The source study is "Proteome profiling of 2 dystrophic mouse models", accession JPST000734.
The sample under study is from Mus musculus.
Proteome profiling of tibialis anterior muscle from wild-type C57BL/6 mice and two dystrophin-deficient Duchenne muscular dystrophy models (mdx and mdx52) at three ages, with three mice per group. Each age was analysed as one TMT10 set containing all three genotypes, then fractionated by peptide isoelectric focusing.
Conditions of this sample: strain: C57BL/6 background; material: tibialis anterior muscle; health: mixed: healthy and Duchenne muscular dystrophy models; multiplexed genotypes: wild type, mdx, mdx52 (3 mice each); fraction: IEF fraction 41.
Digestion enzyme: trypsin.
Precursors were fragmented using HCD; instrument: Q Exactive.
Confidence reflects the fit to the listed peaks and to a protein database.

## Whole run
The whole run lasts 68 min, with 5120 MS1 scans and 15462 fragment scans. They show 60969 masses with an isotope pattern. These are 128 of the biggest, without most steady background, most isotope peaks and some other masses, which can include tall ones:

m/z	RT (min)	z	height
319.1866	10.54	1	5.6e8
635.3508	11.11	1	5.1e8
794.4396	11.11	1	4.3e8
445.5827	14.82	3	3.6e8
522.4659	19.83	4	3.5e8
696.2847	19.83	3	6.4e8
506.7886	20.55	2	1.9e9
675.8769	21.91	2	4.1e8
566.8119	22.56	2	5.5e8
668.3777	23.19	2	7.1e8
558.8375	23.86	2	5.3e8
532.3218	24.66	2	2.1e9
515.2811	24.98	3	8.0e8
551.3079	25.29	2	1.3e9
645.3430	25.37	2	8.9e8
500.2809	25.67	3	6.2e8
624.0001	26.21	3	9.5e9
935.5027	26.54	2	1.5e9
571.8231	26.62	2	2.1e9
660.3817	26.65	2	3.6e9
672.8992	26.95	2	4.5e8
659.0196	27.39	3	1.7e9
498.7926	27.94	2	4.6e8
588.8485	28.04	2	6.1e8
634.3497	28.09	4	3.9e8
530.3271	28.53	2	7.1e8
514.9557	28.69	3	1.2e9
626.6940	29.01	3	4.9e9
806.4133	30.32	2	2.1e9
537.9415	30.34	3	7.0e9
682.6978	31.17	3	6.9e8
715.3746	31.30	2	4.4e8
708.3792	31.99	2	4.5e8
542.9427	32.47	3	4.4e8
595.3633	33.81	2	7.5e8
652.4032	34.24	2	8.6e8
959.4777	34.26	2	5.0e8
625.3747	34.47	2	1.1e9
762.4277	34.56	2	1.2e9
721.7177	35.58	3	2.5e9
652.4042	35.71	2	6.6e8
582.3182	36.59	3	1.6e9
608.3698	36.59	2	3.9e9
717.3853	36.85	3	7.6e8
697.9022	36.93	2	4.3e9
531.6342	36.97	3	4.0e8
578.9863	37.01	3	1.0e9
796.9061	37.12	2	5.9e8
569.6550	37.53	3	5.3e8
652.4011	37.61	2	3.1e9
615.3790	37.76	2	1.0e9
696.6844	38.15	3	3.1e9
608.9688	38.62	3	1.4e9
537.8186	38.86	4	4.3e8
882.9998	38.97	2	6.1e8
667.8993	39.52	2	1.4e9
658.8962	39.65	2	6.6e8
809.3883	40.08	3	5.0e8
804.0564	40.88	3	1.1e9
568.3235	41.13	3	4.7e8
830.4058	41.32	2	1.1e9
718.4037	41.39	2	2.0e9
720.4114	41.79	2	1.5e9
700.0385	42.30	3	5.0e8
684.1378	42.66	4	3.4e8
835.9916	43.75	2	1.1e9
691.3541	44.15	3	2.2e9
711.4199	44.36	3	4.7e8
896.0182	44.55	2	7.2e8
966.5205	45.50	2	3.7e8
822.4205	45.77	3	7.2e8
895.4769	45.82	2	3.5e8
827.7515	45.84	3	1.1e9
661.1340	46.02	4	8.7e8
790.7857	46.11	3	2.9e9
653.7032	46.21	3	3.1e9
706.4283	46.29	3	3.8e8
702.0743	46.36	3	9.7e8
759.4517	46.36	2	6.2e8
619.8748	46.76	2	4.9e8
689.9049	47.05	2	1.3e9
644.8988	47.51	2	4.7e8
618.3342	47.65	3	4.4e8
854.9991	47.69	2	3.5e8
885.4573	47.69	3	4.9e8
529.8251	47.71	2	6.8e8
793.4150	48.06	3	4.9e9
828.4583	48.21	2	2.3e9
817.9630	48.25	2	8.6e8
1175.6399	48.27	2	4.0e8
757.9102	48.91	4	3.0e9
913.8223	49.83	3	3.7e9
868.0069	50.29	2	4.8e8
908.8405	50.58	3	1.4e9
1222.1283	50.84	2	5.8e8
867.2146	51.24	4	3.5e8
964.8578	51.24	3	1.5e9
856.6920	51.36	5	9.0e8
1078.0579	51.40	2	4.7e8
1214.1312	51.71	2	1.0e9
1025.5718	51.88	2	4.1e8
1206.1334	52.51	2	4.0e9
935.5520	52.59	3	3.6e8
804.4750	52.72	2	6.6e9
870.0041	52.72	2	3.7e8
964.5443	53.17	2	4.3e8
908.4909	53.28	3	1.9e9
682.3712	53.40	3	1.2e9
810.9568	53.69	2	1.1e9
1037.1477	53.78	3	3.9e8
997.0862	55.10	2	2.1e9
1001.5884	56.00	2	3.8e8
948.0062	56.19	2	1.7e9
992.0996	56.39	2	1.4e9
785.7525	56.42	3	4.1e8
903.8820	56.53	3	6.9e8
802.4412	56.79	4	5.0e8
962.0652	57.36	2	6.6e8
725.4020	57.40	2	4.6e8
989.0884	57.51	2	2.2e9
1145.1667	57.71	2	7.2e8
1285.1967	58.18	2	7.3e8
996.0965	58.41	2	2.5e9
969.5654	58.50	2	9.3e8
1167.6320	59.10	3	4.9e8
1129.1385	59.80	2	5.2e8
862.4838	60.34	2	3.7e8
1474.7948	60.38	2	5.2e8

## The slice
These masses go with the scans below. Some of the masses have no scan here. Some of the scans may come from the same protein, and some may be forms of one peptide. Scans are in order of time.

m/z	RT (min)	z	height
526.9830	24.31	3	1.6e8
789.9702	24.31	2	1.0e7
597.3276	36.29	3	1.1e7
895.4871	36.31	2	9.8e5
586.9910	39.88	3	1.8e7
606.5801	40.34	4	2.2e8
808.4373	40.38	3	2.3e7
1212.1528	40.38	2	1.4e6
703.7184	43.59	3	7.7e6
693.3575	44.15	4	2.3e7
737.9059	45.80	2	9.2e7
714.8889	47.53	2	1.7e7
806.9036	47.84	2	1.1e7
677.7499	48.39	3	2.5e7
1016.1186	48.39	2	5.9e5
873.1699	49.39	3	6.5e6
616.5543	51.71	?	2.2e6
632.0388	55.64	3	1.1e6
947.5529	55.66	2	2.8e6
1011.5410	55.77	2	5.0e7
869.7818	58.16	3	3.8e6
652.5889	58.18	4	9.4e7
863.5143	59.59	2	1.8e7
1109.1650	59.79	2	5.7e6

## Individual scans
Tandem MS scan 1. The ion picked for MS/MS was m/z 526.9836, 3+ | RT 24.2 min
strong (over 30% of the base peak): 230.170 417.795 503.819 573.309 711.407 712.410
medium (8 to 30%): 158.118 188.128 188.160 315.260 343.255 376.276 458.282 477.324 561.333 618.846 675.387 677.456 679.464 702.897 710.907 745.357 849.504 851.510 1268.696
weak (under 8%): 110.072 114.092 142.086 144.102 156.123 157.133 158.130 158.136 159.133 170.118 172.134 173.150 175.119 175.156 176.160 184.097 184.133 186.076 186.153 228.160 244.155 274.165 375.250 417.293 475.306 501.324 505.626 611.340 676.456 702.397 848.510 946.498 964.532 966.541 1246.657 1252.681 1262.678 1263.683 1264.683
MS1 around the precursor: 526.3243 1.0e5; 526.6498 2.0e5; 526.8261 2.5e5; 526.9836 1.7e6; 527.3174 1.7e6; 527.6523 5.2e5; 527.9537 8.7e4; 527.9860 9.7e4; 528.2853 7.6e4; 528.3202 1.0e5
Candidate sequences:
  (tmt)-IDDGDK(tmt)TK(tmt), probability 99%
Source protein: eIF5-mimic protein 1 (Bzw2, Q91VK1)
Fragment ions: 376.276 y1 +K(tmt); 477.324 y2 +T; 417.795 y3++ +K(tmt); 475.306 y4++ +D; 503.819 y5++ +G; 561.333 y6++ +D; 618.846 y7++ +D; 343.255 b1 +(tmt)-I; 458.282 b2 +D; 573.309 b3 +D; 745.357 b5 +GD; 315.260 a1; 230.170 intact tag

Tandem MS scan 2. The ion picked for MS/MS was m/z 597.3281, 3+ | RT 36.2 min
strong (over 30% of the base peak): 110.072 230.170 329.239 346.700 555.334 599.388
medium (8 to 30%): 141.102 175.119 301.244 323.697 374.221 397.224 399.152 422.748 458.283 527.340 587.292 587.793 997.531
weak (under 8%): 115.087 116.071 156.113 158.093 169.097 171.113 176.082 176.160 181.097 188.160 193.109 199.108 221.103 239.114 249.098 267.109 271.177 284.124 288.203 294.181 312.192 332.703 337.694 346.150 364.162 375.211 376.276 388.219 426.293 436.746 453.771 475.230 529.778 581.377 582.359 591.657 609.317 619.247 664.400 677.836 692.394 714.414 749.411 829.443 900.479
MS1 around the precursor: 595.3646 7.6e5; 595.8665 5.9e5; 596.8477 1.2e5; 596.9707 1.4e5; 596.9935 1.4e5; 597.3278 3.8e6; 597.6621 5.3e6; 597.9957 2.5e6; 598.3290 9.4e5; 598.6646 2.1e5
Candidate sequences:
  (tmt)-VPEHTPADDPTLLR, probability 99%
Source protein: Translation initiation factor eIF2B subunit delta (Eif2b4, Q61749)
Fragment ions: 175.119 y1 +R; 288.203 y2 +L; 599.388 y5 +PTL; 714.414 y6 +D; 829.443 y7 +D; 900.479 y8 +A; 997.531 y9 +P; 329.239 b1 +(tmt)-V; 426.293 b2 +P; 555.334 b3 +E; 692.394 b4 +H; 346.700 b4++; 397.224 b5++ +T; 158.093 y1-NH3; 271.177 y2-NH3; 581.377 y5-H2O; 582.359 y5-NH3; 609.317 y11-H2O++; 337.694 b4-H2O++; 388.219 b5-H2O++; 436.746 b6-H2O++; 529.778 b8-H2O++; 587.292 b9-H2O++; 301.244 a1; 527.340 a3; 664.400 a4; 591.657 prec-NH3+++; 141.102 int(PA-CO); 169.097 int(PA); 171.113 int(TP-CO); 181.097 int(TP-H2O); 199.108 int(TP); 221.103 int(HT-H2O); 239.114 int(HT); 249.098 int(EH-H2O); 267.109 int(EH); 284.124 int(PAD); 294.181 int(PTL-H2O); 312.192 int(PTL); 346.150 int(PEH-H2O); 364.162 int(PEH); 399.152 int(PADD); 110.072 immonium H; 230.170 intact tag; 587.793 b9-H2O++ iso1

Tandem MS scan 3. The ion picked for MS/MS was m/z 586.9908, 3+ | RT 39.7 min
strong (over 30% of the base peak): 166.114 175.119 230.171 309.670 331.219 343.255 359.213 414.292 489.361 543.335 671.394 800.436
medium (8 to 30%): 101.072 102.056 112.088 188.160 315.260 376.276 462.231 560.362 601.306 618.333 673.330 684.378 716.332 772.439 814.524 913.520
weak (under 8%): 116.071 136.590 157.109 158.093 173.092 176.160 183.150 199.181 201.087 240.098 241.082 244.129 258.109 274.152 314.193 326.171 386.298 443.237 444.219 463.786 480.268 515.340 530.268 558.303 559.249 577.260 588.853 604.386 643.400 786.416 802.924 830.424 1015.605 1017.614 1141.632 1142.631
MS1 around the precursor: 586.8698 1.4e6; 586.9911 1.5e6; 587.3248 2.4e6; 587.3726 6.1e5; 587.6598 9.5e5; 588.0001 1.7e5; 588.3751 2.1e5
Candidate sequences:
  (tmt)-TERTEIS(ph)K(tmt)TR, probability 80%
  (tmt)-TERTEISK(tmt)T(ph)R, probability 10%
Same sequence; the site is what is uncertain.
Source protein: Filamin-C (Flnc, Q8VHX6)
Fragment ions for the first candidate: 175.119 y1 +R; 800.436 y4 +S(ph)K(tmt)T; 913.520 y5 +I; 331.219 b1 +(tmt)-T; 359.213 b4++ +ERT; 480.268 b6++ +EI; 157.109 y1-H2O; 158.093 y1-NH3; 102.056 immonium E; 112.088 immonium R-NH3; 230.171 intact tag

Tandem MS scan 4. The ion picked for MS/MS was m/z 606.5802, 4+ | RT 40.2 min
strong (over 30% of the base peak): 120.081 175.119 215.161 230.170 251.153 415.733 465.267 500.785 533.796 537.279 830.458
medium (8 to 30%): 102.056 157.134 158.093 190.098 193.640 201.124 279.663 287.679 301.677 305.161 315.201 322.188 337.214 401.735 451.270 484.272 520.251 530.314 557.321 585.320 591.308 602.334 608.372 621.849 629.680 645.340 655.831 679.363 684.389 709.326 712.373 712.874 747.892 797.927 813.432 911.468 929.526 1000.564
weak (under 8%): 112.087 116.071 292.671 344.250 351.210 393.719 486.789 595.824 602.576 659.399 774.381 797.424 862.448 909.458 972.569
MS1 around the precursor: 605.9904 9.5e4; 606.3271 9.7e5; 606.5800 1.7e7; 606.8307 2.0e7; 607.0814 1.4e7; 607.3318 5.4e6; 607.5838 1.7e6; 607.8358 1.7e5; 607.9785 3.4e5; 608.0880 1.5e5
Candidate sequences:
  (tmt)-RDTVEVALEDK(tmt)GDNTFR, probability 99%
Source protein: Filamin-C (Flnc, Q8VHX6)
Fragment ions: 175.119 y1 +R; 322.188 y2 +F; 537.279 y4 +NT; 709.326 y6 +GD; 533.796 y7++ +K(tmt); 591.308 y8++ +D; 655.831 y9++ +E; 712.373 y10++ +L; 747.892 y11++ +A; 797.424 y12++ +V; 193.640 b1++ +(tmt)-R; 251.153 b2++ +D; 301.677 b3++ +T; 351.210 b4++ +V; 830.458 b5 +E; 415.733 b5++; 929.526 b6 +V; 465.267 b6++; 1000.564 b7 +A; 500.785 b7++; 621.849 b9++ +LE; 679.363 b10++ +D; 629.680 b13+++ +K(tmt)GD; 158.093 y1-NH3; 305.161 y2-NH3; 520.251 y4-NH3; 484.272 b2-NH3; 585.320 b3-NH3; 292.671 b3-H2O++; 684.389 b4-NH3; 813.432 b5-NH3; 972.569 a7; 201.124 int(TV); 530.314 int(DK(tmt)G); 602.334 int(EDK(tmt)); 645.340 int(DK(tmt)GD); 102.056 immonium E; 112.087 immonium R-NH3; 120.081 immonium F; 230.170 intact tag; 712.874 y10++ iso1; 797.927 y12++ iso1

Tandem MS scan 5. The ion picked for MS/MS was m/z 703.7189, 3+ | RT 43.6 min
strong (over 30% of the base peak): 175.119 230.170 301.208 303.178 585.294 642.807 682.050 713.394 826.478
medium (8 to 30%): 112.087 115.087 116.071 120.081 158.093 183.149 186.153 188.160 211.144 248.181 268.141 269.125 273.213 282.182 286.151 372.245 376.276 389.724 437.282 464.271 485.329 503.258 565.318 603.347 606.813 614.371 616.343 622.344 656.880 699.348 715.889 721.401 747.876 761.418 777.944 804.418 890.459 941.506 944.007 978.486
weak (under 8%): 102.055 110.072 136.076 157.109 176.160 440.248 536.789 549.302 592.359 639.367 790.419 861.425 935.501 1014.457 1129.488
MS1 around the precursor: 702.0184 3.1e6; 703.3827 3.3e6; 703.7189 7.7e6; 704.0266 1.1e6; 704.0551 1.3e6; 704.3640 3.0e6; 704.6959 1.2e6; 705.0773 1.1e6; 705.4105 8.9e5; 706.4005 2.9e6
Candidate sequences:
  (tmt)-AALEM(ox)K(tmt)EEELVSER as its M+1 isotope, probability 99%
Source protein: ATP-binding cassette sub-family D member 1 (Abcd1, P48410)
Fragment ions: 175.119 y1 +R; 603.347 y5; 861.425 y7 +EE; 301.208 b1 +(tmt)-A; 372.245 b2 +A; 485.329 b3 +L; 614.371 b4 +E; 157.109 y1-H2O; 158.093 y1-NH3; 286.151 y2-H2O; 273.213 a1; 682.050 prec-CH4SO+++; 102.055 immonium E; 112.087 immonium R-NH3; 230.170 intact tag

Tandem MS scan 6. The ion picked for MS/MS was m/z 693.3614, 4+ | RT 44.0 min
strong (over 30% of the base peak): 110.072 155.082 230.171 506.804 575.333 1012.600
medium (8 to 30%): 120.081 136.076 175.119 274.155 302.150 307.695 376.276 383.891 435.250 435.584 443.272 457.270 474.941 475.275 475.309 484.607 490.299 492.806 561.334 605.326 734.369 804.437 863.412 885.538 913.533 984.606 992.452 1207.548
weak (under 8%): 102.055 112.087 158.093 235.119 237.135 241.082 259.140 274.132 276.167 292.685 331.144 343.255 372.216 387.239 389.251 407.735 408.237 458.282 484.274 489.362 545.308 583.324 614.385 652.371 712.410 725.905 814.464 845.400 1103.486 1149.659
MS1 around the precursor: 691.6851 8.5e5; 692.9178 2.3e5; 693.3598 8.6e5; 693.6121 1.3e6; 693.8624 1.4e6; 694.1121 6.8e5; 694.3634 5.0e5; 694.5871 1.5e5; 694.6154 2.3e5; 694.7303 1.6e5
Candidate sequences:
  (tmt)-LRDEAVVHPGFLSQEEEDTLTR, probability 99%
Source protein: Alpha-ketoglutarate-dependent dioxygenase alkB homolog 7, mitochondrial (Alkbh7, Q9D6Z0)
Fragment ions: 175.119 y1 +R; 276.167 y2 +T; 389.251 y3 +L; 490.299 y4 +T; 605.326 y5 +D; 734.369 y6 +E; 863.412 y7 +E; 992.452 y8 +E; 1207.548 y10 +SQ; 343.255 b1 +(tmt)-L; 614.385 b3 +RD; 307.695 b3++; 372.216 b4++ +E; 814.464 b5 +A; 407.735 b5++; 913.533 b6 +V; 457.270 b6++; 1012.600 b7 +V; 506.804 b7++; 1149.659 b8 +H; 575.333 b8++; 383.891 b8+++; 652.371 b10++ +PG; 435.250 b10+++; 725.905 b11++ +F; 484.274 b11+++; 158.093 y1-NH3; 259.140 y2-NH3; 845.400 y7-H2O; 1103.486 y9-NH3; 885.538 a6; 984.606 a7; 155.082 int(PG); 235.119 int(HP); 237.135 int(VH); 302.150 int(PGF); 102.055 immonium E; 110.072 immonium H; 112.087 immonium R-NH3; 120.081 immonium F; 230.171 intact tag; 435.584 b10+++ iso1; 484.607 b11+++ iso1

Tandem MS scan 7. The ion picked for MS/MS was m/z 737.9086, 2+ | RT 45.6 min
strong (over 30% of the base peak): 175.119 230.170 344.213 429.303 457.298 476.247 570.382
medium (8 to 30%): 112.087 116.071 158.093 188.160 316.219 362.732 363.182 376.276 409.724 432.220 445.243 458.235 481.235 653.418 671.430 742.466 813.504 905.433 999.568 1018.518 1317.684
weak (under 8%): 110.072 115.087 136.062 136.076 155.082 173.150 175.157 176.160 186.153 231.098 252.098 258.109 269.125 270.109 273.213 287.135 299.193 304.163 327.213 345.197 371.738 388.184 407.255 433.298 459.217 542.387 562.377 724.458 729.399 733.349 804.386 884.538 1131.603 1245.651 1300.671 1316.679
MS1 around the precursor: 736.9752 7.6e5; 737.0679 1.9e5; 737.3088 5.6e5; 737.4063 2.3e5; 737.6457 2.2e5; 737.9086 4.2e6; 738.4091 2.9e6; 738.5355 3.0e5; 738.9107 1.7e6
Candidate sequences:
  (tmt)-NLLTAAADATER, probability 99%
Source protein: ATP-binding cassette sub-family D member 1 (Abcd1, P48410)
Fragment ions: 175.119 y1 +R; 304.163 y2 +E; 476.247 y4 +AT; 733.349 y7 +AAD; 804.386 y8 +A; 905.433 y9 +T; 1018.518 y10 +L; 1131.603 y11 +L; 344.213 b1 +(tmt)-N; 457.298 b2 +L; 570.382 b3 +L; 671.430 b4 +T; 742.466 b5 +A; 813.504 b6 +A; 884.538 b7 +A; 999.568 b8 +D; 158.093 y1-NH3; 287.135 y2-NH3; 388.184 y3-NH3; 458.235 y4-H2O; 459.217 y4-NH3; 653.418 b4-H2O; 724.458 b5-H2O; 316.219 a1; 429.303 a2; 542.387 a3; 729.399 prec-NH3++; 231.098 int(TE); 258.109 int(AAD); 112.087 immonium R-NH3; 230.170 intact tag

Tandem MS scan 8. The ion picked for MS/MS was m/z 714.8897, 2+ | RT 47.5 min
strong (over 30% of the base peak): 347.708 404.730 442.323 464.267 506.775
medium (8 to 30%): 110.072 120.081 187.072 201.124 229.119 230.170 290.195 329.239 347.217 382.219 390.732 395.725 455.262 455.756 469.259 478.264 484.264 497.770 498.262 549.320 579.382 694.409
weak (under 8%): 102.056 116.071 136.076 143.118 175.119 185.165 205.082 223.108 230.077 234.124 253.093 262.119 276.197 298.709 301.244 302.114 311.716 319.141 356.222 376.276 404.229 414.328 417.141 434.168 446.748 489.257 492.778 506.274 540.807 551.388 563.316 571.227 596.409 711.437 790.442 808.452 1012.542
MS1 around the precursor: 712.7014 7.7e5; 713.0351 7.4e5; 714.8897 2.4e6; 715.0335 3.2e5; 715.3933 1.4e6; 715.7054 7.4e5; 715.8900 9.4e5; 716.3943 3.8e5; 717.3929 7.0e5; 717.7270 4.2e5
Candidate sequences:
  (tmt)-VIHDNFGIVEG, probability 99%
Source protein: Glyceraldehyde-3-phosphate dehydrogenase (Gapdh, P16858)
Fragment ions: 205.082 y2 +EG; 329.239 b1 +(tmt)-V; 442.323 b2 +I; 579.382 b3 +H; 694.409 b4 +D; 808.452 b5 +N; 404.730 b5++; 478.264 b6++ +F; 1012.542 b7 +G; 506.775 b7++; 563.316 b8++ +I; 187.072 y2-H2O; 790.442 b5-H2O; 395.725 b5-H2O++; 469.259 b6-H2O++; 497.770 b7-H2O++; 498.262 b7-NH3++; 301.244 a1; 414.328 a2; 551.388 a3; 201.124 int(VE-CO); 229.119 int(VE); 230.077 int(DN); 234.124 int(NF-CO); 253.093 int(HD); 262.119 int(NF); 319.141 int(NFG); 434.168 int(DNFG); 102.056 immonium E; 110.072 immonium H; 120.081 immonium F; 230.170 intact tag

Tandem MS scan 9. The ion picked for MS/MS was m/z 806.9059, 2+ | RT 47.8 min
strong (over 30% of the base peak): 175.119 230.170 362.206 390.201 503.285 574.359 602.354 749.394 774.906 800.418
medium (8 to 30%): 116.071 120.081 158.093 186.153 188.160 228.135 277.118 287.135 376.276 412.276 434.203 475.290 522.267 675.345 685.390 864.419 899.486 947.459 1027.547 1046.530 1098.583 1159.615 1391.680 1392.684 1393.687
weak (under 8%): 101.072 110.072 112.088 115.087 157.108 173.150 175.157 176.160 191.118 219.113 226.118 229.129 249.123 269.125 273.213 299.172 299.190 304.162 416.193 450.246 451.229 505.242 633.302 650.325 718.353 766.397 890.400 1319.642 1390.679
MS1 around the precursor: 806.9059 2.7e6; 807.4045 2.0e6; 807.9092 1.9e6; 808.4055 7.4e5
Candidate sequences:
  (tmt)-C(cam)LVM(ox)DVQAFER, probability 99%
Source protein: cAMP-dependent protein kinase type II-alpha regulatory subunit (Prkar2a, P12367)
Fragment ions: 175.119 y1 +R; 304.162 y2 +E; 451.229 y3 +F; 522.267 y4 +A; 650.325 y5 +Q; 390.201 b1 +(tmt)-C(cam); 503.285 b2 +L; 602.354 b3 +V; 749.394 b4 +M(ox); 864.419 b5 +D; 157.108 y1-H2O; 158.093 y1-NH3; 287.135 y2-NH3; 434.203 y3-NH3; 505.242 y4-NH3; 633.302 y5-NH3; 947.459 y8-CH4SO; 1046.530 y9-CH4SO; 1159.615 y10-CH4SO; 685.390 b4-CH4SO; 800.418 b5-CH4SO; 899.486 b6-CH4SO; 1027.547 b7-CH4SO; 1098.583 b8-CH4SO; 362.206 a1; 475.290 a2; 574.359 a3; 774.906 prec-CH4SO++; 191.118 int(AF-CO); 219.113 int(AF); 228.135 int(VQ); 249.123 int(FE-CO); 277.118 int(FE); 299.172 int(VQA); 101.072 immonium Q; 112.088 immonium R-NH3; 120.081 immonium F; 230.170 intact tag

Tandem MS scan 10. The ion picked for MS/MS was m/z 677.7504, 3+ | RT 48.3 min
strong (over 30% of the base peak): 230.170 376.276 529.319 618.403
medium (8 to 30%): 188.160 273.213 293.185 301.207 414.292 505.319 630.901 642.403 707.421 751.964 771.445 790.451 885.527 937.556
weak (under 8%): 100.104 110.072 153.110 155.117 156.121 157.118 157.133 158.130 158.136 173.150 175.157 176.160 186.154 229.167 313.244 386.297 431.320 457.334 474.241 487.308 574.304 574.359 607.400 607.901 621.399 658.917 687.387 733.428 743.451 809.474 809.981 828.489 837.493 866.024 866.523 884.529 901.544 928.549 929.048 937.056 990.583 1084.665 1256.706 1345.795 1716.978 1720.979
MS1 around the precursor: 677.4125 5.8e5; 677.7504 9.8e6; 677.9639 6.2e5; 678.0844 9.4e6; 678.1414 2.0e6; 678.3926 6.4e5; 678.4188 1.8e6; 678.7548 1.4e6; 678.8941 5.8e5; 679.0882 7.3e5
Candidate sequences:
  (tmt)-ALDLELK(tmt)GDIEK(tmt), probability 99%
Source protein: Annexin A1 (Anxa1, P10107)
Fragment ions: 376.276 y1 +K(tmt); 505.319 y2 +E; 618.403 y3 +I; 733.428 y4 +D; 790.451 y5 +G; 574.359 y6++ +K(tmt); 630.901 y7++ +L; 751.964 y9++ +LE; 809.474 y10++ +D; 866.024 y11++ +L; 301.207 b1 +(tmt)-A; 414.292 b2 +L; 529.319 b3 +D; 642.403 b4 +L; 771.445 b5 +E; 884.529 b6 +L; 621.399 b7++ +K(tmt); 707.421 b9++ +GD; 828.489 b11++ +IE; 487.308 y2-H2O; 743.451 y9-NH3++; 866.523 b6-H2O; 273.213 a1; 386.297 a2; 230.170 intact tag; 809.981 y10++ iso1

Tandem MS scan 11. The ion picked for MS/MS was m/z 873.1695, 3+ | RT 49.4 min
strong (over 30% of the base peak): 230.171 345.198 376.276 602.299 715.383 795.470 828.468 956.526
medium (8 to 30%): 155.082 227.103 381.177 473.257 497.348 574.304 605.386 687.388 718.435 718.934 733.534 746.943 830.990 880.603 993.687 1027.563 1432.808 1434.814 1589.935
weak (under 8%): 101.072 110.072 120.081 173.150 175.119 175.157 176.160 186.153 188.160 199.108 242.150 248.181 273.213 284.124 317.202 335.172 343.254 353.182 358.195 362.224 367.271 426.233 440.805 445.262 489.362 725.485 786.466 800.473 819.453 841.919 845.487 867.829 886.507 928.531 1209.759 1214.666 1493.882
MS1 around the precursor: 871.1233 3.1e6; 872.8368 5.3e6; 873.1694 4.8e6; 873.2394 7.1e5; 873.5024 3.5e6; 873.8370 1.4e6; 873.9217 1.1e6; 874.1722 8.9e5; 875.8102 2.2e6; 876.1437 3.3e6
Candidate sequences:
  (tmt)-DQELIQAPGPESELFK(tmt)K(tmt) as its M+1 isotope, probability 99%
Source protein: Microtubule-associated protein (Map4, A0A0G2JFH2)
Fragment ions: 376.276 y1 +K(tmt); 733.534 y2 +K(tmt); 367.271 y2++; 880.603 y3 +F; 440.805 y3++; 993.687 y4 +L; 497.348 y4++; 1209.759 y6 +SE; 605.386 y6++; 718.435 y8++ +PE; 746.943 y9++ +G; 1589.935 y10 +P; 795.470 y10++; 830.990 y11++ +A; 345.198 b1 +(tmt)-D; 473.257 b2 +Q; 602.299 b3 +E; 715.383 b4 +L; 828.468 b5 +I; 956.526 b6 +Q; 1027.563 b7 +A; 786.466 y10-H2O++; 886.507 y12-NH3++; 317.202 a1; 445.262 a2; 574.304 a3; 687.388 a4; 800.473 a5; 928.531 a6; 155.082 int(PG); 199.108 int(PE-CO); 227.103 int(PE); 242.150 int(IQ); 284.124 int(GPE); 381.177 int(PGPE); 101.072 immonium Q; 120.081 immonium F; 230.171 intact tag; 718.934 y8++ iso1

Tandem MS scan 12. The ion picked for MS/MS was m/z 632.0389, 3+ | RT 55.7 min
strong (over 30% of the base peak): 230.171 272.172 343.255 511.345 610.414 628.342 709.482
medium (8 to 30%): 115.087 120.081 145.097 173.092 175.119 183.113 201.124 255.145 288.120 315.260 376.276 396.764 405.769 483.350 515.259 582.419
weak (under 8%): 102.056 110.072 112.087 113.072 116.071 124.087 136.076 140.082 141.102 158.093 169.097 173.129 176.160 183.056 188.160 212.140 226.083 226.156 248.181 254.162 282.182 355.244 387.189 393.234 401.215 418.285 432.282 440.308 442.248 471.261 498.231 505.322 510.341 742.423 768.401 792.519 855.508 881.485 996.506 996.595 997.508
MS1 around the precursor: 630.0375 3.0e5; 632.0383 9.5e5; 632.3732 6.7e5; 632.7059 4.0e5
Candidate sequences:
  (tmt)-LPAVVTADLRLN(deam)EPR, probability 85%
  another sequence or form, probability 15%
Source protein: Electron transfer flavoprotein subunit beta (Etfb, Q9DCW4)
Fragment ions: 175.119 y1 +R; 272.172 y2 +P; 401.215 y3 +E; 343.255 b1 +(tmt)-L; 440.308 b2 +P; 511.345 b3 +A; 610.414 b4 +V; 709.482 b5 +V; 996.595 b8 +TAD; 158.093 y1-NH3; 254.162 y2-H2O; 255.145 y2-NH3; 498.231 y4-H2O; 768.401 y6-NH3; 881.485 y7-NH3; 996.506 y8-NH3; 792.519 b6-H2O; 315.260 a1; 483.350 a3; 582.419 a4; 141.102 int(PA-CO); 145.097 int(TA-CO); 169.097 int(PA); 173.092 int(TA); 173.129 int(VT-CO); 183.113 int(VT-H2O); 201.124 int(VT); 288.120 int(TAD); 387.189 int(VTAD); 102.056 immonium E; 112.087 immonium R-NH3; 230.171 intact tag; 997.508 y8-NH3 iso1

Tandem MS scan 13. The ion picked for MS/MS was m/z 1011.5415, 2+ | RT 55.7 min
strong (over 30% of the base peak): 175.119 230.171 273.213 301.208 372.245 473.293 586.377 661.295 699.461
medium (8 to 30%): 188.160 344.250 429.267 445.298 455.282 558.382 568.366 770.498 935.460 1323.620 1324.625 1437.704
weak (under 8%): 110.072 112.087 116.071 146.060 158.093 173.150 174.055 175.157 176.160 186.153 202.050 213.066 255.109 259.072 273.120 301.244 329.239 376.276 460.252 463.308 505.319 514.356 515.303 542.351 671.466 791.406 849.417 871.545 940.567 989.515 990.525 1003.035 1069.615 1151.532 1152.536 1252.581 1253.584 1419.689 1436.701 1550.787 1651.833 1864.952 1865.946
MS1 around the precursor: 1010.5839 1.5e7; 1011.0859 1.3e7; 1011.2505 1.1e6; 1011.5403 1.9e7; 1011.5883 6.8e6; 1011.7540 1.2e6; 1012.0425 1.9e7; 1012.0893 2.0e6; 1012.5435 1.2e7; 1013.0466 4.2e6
Candidate sequences:
  (tmt)-AATIIATSEGSLW(diox)GLDR, probability 90%
Source protein: cAMP-dependent protein kinase type II-alpha regulatory subunit (Prkar2a, P12367)
Fragment ions: 175.119 y1 +R; 460.252 y4 +GLD; 791.406 y6 +LW(diox); 935.460 y8 +GS; 1151.532 y10 +SE; 1252.581 y11 +T; 1323.620 y12 +A; 1436.701 y13 +I; 301.208 b1 +(tmt)-A; 372.245 b2 +A; 473.293 b3 +T; 586.377 b4 +I; 699.461 b5 +I; 770.498 b6 +A; 871.545 b7 +T; 158.093 y1-NH3; 273.120 y2-NH3; 661.295 y5-NH3; 1419.689 y13-NH3; 455.282 b3-H2O; 568.366 b4-H2O; 940.567 b8-H2O; 1069.615 b9-H2O; 273.213 a1; 344.250 a2; 445.298 a3; 558.382 a4; 671.466 a5; 1003.035 prec-NH3++; 112.087 immonium R-NH3; 230.171 intact tag; 1253.584 y11 iso1; 1324.625 y12 iso1; 1437.704 y13 iso1

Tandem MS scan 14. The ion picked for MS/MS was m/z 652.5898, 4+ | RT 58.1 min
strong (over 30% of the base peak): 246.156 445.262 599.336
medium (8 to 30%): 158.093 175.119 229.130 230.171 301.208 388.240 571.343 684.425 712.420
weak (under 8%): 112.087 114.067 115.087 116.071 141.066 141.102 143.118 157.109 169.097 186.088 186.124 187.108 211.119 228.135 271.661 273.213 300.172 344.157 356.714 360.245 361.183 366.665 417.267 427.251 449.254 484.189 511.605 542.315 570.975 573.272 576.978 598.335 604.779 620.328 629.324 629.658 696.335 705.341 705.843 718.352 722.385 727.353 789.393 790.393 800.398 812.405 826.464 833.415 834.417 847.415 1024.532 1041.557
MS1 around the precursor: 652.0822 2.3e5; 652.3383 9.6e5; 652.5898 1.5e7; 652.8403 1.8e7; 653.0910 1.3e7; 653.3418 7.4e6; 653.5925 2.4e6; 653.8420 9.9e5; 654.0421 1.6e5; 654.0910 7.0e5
Candidate sequences:
  (tmt)-ASGPGLNASGIPASLPVEFTIDAR and a calcium ion in place of two protons (+37.947 Da), position not fixed by the fragments, probability 90%
Source protein: Filamin-C (Flnc, Q8VHX6)
Fragment ions: 175.119 y1 +R; 246.156 y2 +A; 361.183 y3 +D; 722.385 y6 +FTI; 727.353 y13++; 812.405 y15++ +GI; 301.208 b1 +(tmt)-A; 388.240 b2 +S; 445.262 b3 +G; 542.315 b4 +P; 599.336 b5 +G; 712.420 b6 +L; 826.464 b7 +N; 1041.557 b10 +ASG; 157.109 y1-H2O; 158.093 y1-NH3; 229.130 y2-NH3; 344.157 y3-NH3; 718.352 y13-H2O++; 847.415 y16-NH3++; 427.251 b3-H2O; 1024.532 b10-NH3; 273.213 a1; 360.245 a2; 417.267 a3; 571.343 a5; 684.425 a6; 141.102 int(PA-CO); 169.097 int(PA); 186.088 int(NA); 228.135 int(LN); 112.087 immonium R-NH3; 230.171 intact tag

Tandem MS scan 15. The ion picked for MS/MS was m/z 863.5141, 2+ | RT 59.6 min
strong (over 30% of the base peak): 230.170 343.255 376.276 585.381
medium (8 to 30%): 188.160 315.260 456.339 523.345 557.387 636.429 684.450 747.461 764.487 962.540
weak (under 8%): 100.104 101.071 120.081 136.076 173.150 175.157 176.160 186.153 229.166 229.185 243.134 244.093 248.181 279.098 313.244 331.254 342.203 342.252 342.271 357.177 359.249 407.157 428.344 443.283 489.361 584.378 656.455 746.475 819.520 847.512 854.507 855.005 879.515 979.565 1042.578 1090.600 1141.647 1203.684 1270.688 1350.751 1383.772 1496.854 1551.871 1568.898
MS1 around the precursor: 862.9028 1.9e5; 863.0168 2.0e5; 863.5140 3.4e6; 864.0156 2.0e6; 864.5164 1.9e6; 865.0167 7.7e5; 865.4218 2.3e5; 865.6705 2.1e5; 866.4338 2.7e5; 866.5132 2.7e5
Candidate sequences:
  (tmt)-LLEVYDQLFK(tmt), probability 99%
Source protein: Nuclear pore complex protein Nup155 (Nup155, Q99P88)
Fragment ions: 376.276 y1 +K(tmt); 523.345 y2 +F; 636.429 y3 +L; 764.487 y4 +Q; 879.515 y5 +D; 1042.578 y6 +Y; 1141.647 y7 +V; 1270.688 y8 +E; 1383.772 y9 +L; 343.255 b1 +(tmt)-L; 456.339 b2 +L; 585.381 b3 +E; 684.450 b4 +V; 847.512 b5 +Y; 962.540 b6 +D; 1090.600 b7 +Q; 1203.684 b8 +L; 1350.751 b9 +F; 359.249 y1-NH3; 746.475 y4-H2O; 747.461 y4-NH3; 315.260 a1; 428.344 a2; 557.387 a3; 656.455 a4; 819.520 a5; 854.507 prec-H2O++; 855.005 prec-NH3++; 243.134 int(LE); 244.093 int(DQ); 279.098 int(YD); 342.203 int(LEV); 357.177 int(DQL); 407.157 int(YDQ); 101.071 immonium Q; 120.081 immonium F; 136.076 immonium Y; 230.170 intact tag

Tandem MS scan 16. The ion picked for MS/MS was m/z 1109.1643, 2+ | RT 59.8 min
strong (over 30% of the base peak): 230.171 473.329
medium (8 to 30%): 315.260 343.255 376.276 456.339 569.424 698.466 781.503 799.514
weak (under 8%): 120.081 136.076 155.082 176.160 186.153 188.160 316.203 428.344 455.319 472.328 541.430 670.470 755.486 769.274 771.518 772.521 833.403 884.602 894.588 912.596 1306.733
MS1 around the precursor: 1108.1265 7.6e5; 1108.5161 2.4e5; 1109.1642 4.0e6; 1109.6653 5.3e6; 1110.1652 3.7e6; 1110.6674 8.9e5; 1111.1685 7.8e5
Candidate sequences:
  (tmt)-LLLETLPGYSLSLDPK(tmt), probability 99%
Source protein: Trafficking protein particle complex subunit 9 (Trappc9, Q3U0M1)
Fragment ions: 376.276 y1 +K(tmt); 473.329 y2 +P; 343.255 b1 +(tmt)-L; 456.339 b2 +L; 569.424 b3 +L; 698.466 b4 +E; 799.514 b5 +T; 912.596 b6 +L; 455.319 y2-H2O; 781.503 b5-H2O; 894.588 b6-H2O; 315.260 a1; 428.344 a2; 541.430 a3; 670.470 a4; 771.518 a5; 884.602 a6; 155.082 int(PG); 136.076 immonium Y; 230.171 intact tag

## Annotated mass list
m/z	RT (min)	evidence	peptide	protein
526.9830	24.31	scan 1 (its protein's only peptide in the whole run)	(tmt)-IDDGDK(tmt)TK(tmt)	Bzw2 (rests on one peptide)
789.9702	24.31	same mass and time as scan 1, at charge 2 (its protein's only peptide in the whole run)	(tmt)-IDDGDK(tmt)TK(tmt)	Bzw2 (rests on one peptide)
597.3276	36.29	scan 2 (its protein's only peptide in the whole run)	(tmt)-VPEHTPADDPTLLR	Eif2b4 (rests on one peptide)
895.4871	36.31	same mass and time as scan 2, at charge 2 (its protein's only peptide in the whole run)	(tmt)-VPEHTPADDPTLLR	Eif2b4 (rests on one peptide)
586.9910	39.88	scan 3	(tmt)-TERTEIS(ph)K(tmt)TR (site uncertain)	Flnc
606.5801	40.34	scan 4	(tmt)-RDTVEVALEDK(tmt)GDNTFR	Flnc
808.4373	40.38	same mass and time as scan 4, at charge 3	(tmt)-RDTVEVALEDK(tmt)GDNTFR	Flnc
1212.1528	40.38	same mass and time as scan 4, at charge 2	(tmt)-RDTVEVALEDK(tmt)GDNTFR	Flnc
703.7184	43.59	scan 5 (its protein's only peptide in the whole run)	(tmt)-AALEM(ox)K(tmt)EEELVSER as its M+1 isotope	Abcd1 (rests on one peptide)
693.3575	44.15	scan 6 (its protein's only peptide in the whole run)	(tmt)-LRDEAVVHPGFLSQEEEDTLTR	Alkbh7 (rests on one peptide)
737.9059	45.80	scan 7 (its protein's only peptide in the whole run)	(tmt)-NLLTAAADATER	Abcd1 (rests on one peptide)
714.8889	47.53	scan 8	(tmt)-VIHDNFGIVEG	Gapdh
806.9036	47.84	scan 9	(tmt)-C(cam)LVM(ox)DVQAFER	Prkar2a
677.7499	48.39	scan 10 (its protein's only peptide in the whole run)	(tmt)-ALDLELK(tmt)GDIEK(tmt)	Anxa1 (rests on one peptide)
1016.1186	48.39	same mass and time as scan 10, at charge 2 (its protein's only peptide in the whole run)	(tmt)-ALDLELK(tmt)GDIEK(tmt)	Anxa1 (rests on one peptide)
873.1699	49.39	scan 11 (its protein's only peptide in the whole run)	(tmt)-DQELIQAPGPESELFK(tmt)K(tmt) as its M+1 isotope	Map4 (rests on one peptide)
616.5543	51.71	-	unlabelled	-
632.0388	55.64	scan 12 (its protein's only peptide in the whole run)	(tmt)-LPAVVTADLRLN(deam)EPR	Etfb (rests on one peptide)
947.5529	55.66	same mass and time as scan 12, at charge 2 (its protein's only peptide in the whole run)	(tmt)-LPAVVTADLRLN(deam)EPR	Etfb (rests on one peptide)
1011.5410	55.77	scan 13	(tmt)-AATIIATSEGSLW(diox)GLDR	Prkar2a
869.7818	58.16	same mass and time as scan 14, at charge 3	(tmt)-ASGPGLNASGIPASLPVEFTIDAR + a calcium ion in place of two protons (+37.947 Da) (site open)	Flnc
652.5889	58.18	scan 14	(tmt)-ASGPGLNASGIPASLPVEFTIDAR and a calcium ion in place of two protons (+37.947 Da), position not fixed by the fragments	Flnc
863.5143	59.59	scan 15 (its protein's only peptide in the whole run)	(tmt)-LLEVYDQLFK(tmt)	Nup155 (rests on one peptide)
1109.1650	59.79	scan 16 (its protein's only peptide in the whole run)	(tmt)-LLLETLPGYSLSLDPK(tmt)	Trappc9 (rests on one peptide)

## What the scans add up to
- Scans 3, 4 and 14: 3 peptides of Filamin-C (Flnc, Q8VHX6). These scans cover residues 422-438, 1545-1568 and 2189-2198 of its 2726 residues.
- Scans 5 and 7: 2 peptides of ATP-binding cassette sub-family D member 1 (Abcd1, P48410). These scans cover residues 368-381 and 390-401 of its 736 residues.
- Scans 9 and 13: 2 peptides of cAMP-dependent protein kinase type II-alpha regulatory subunit (Prkar2a, P12367). These scans cover residues 215-231 and 356-366 of its 401 residues.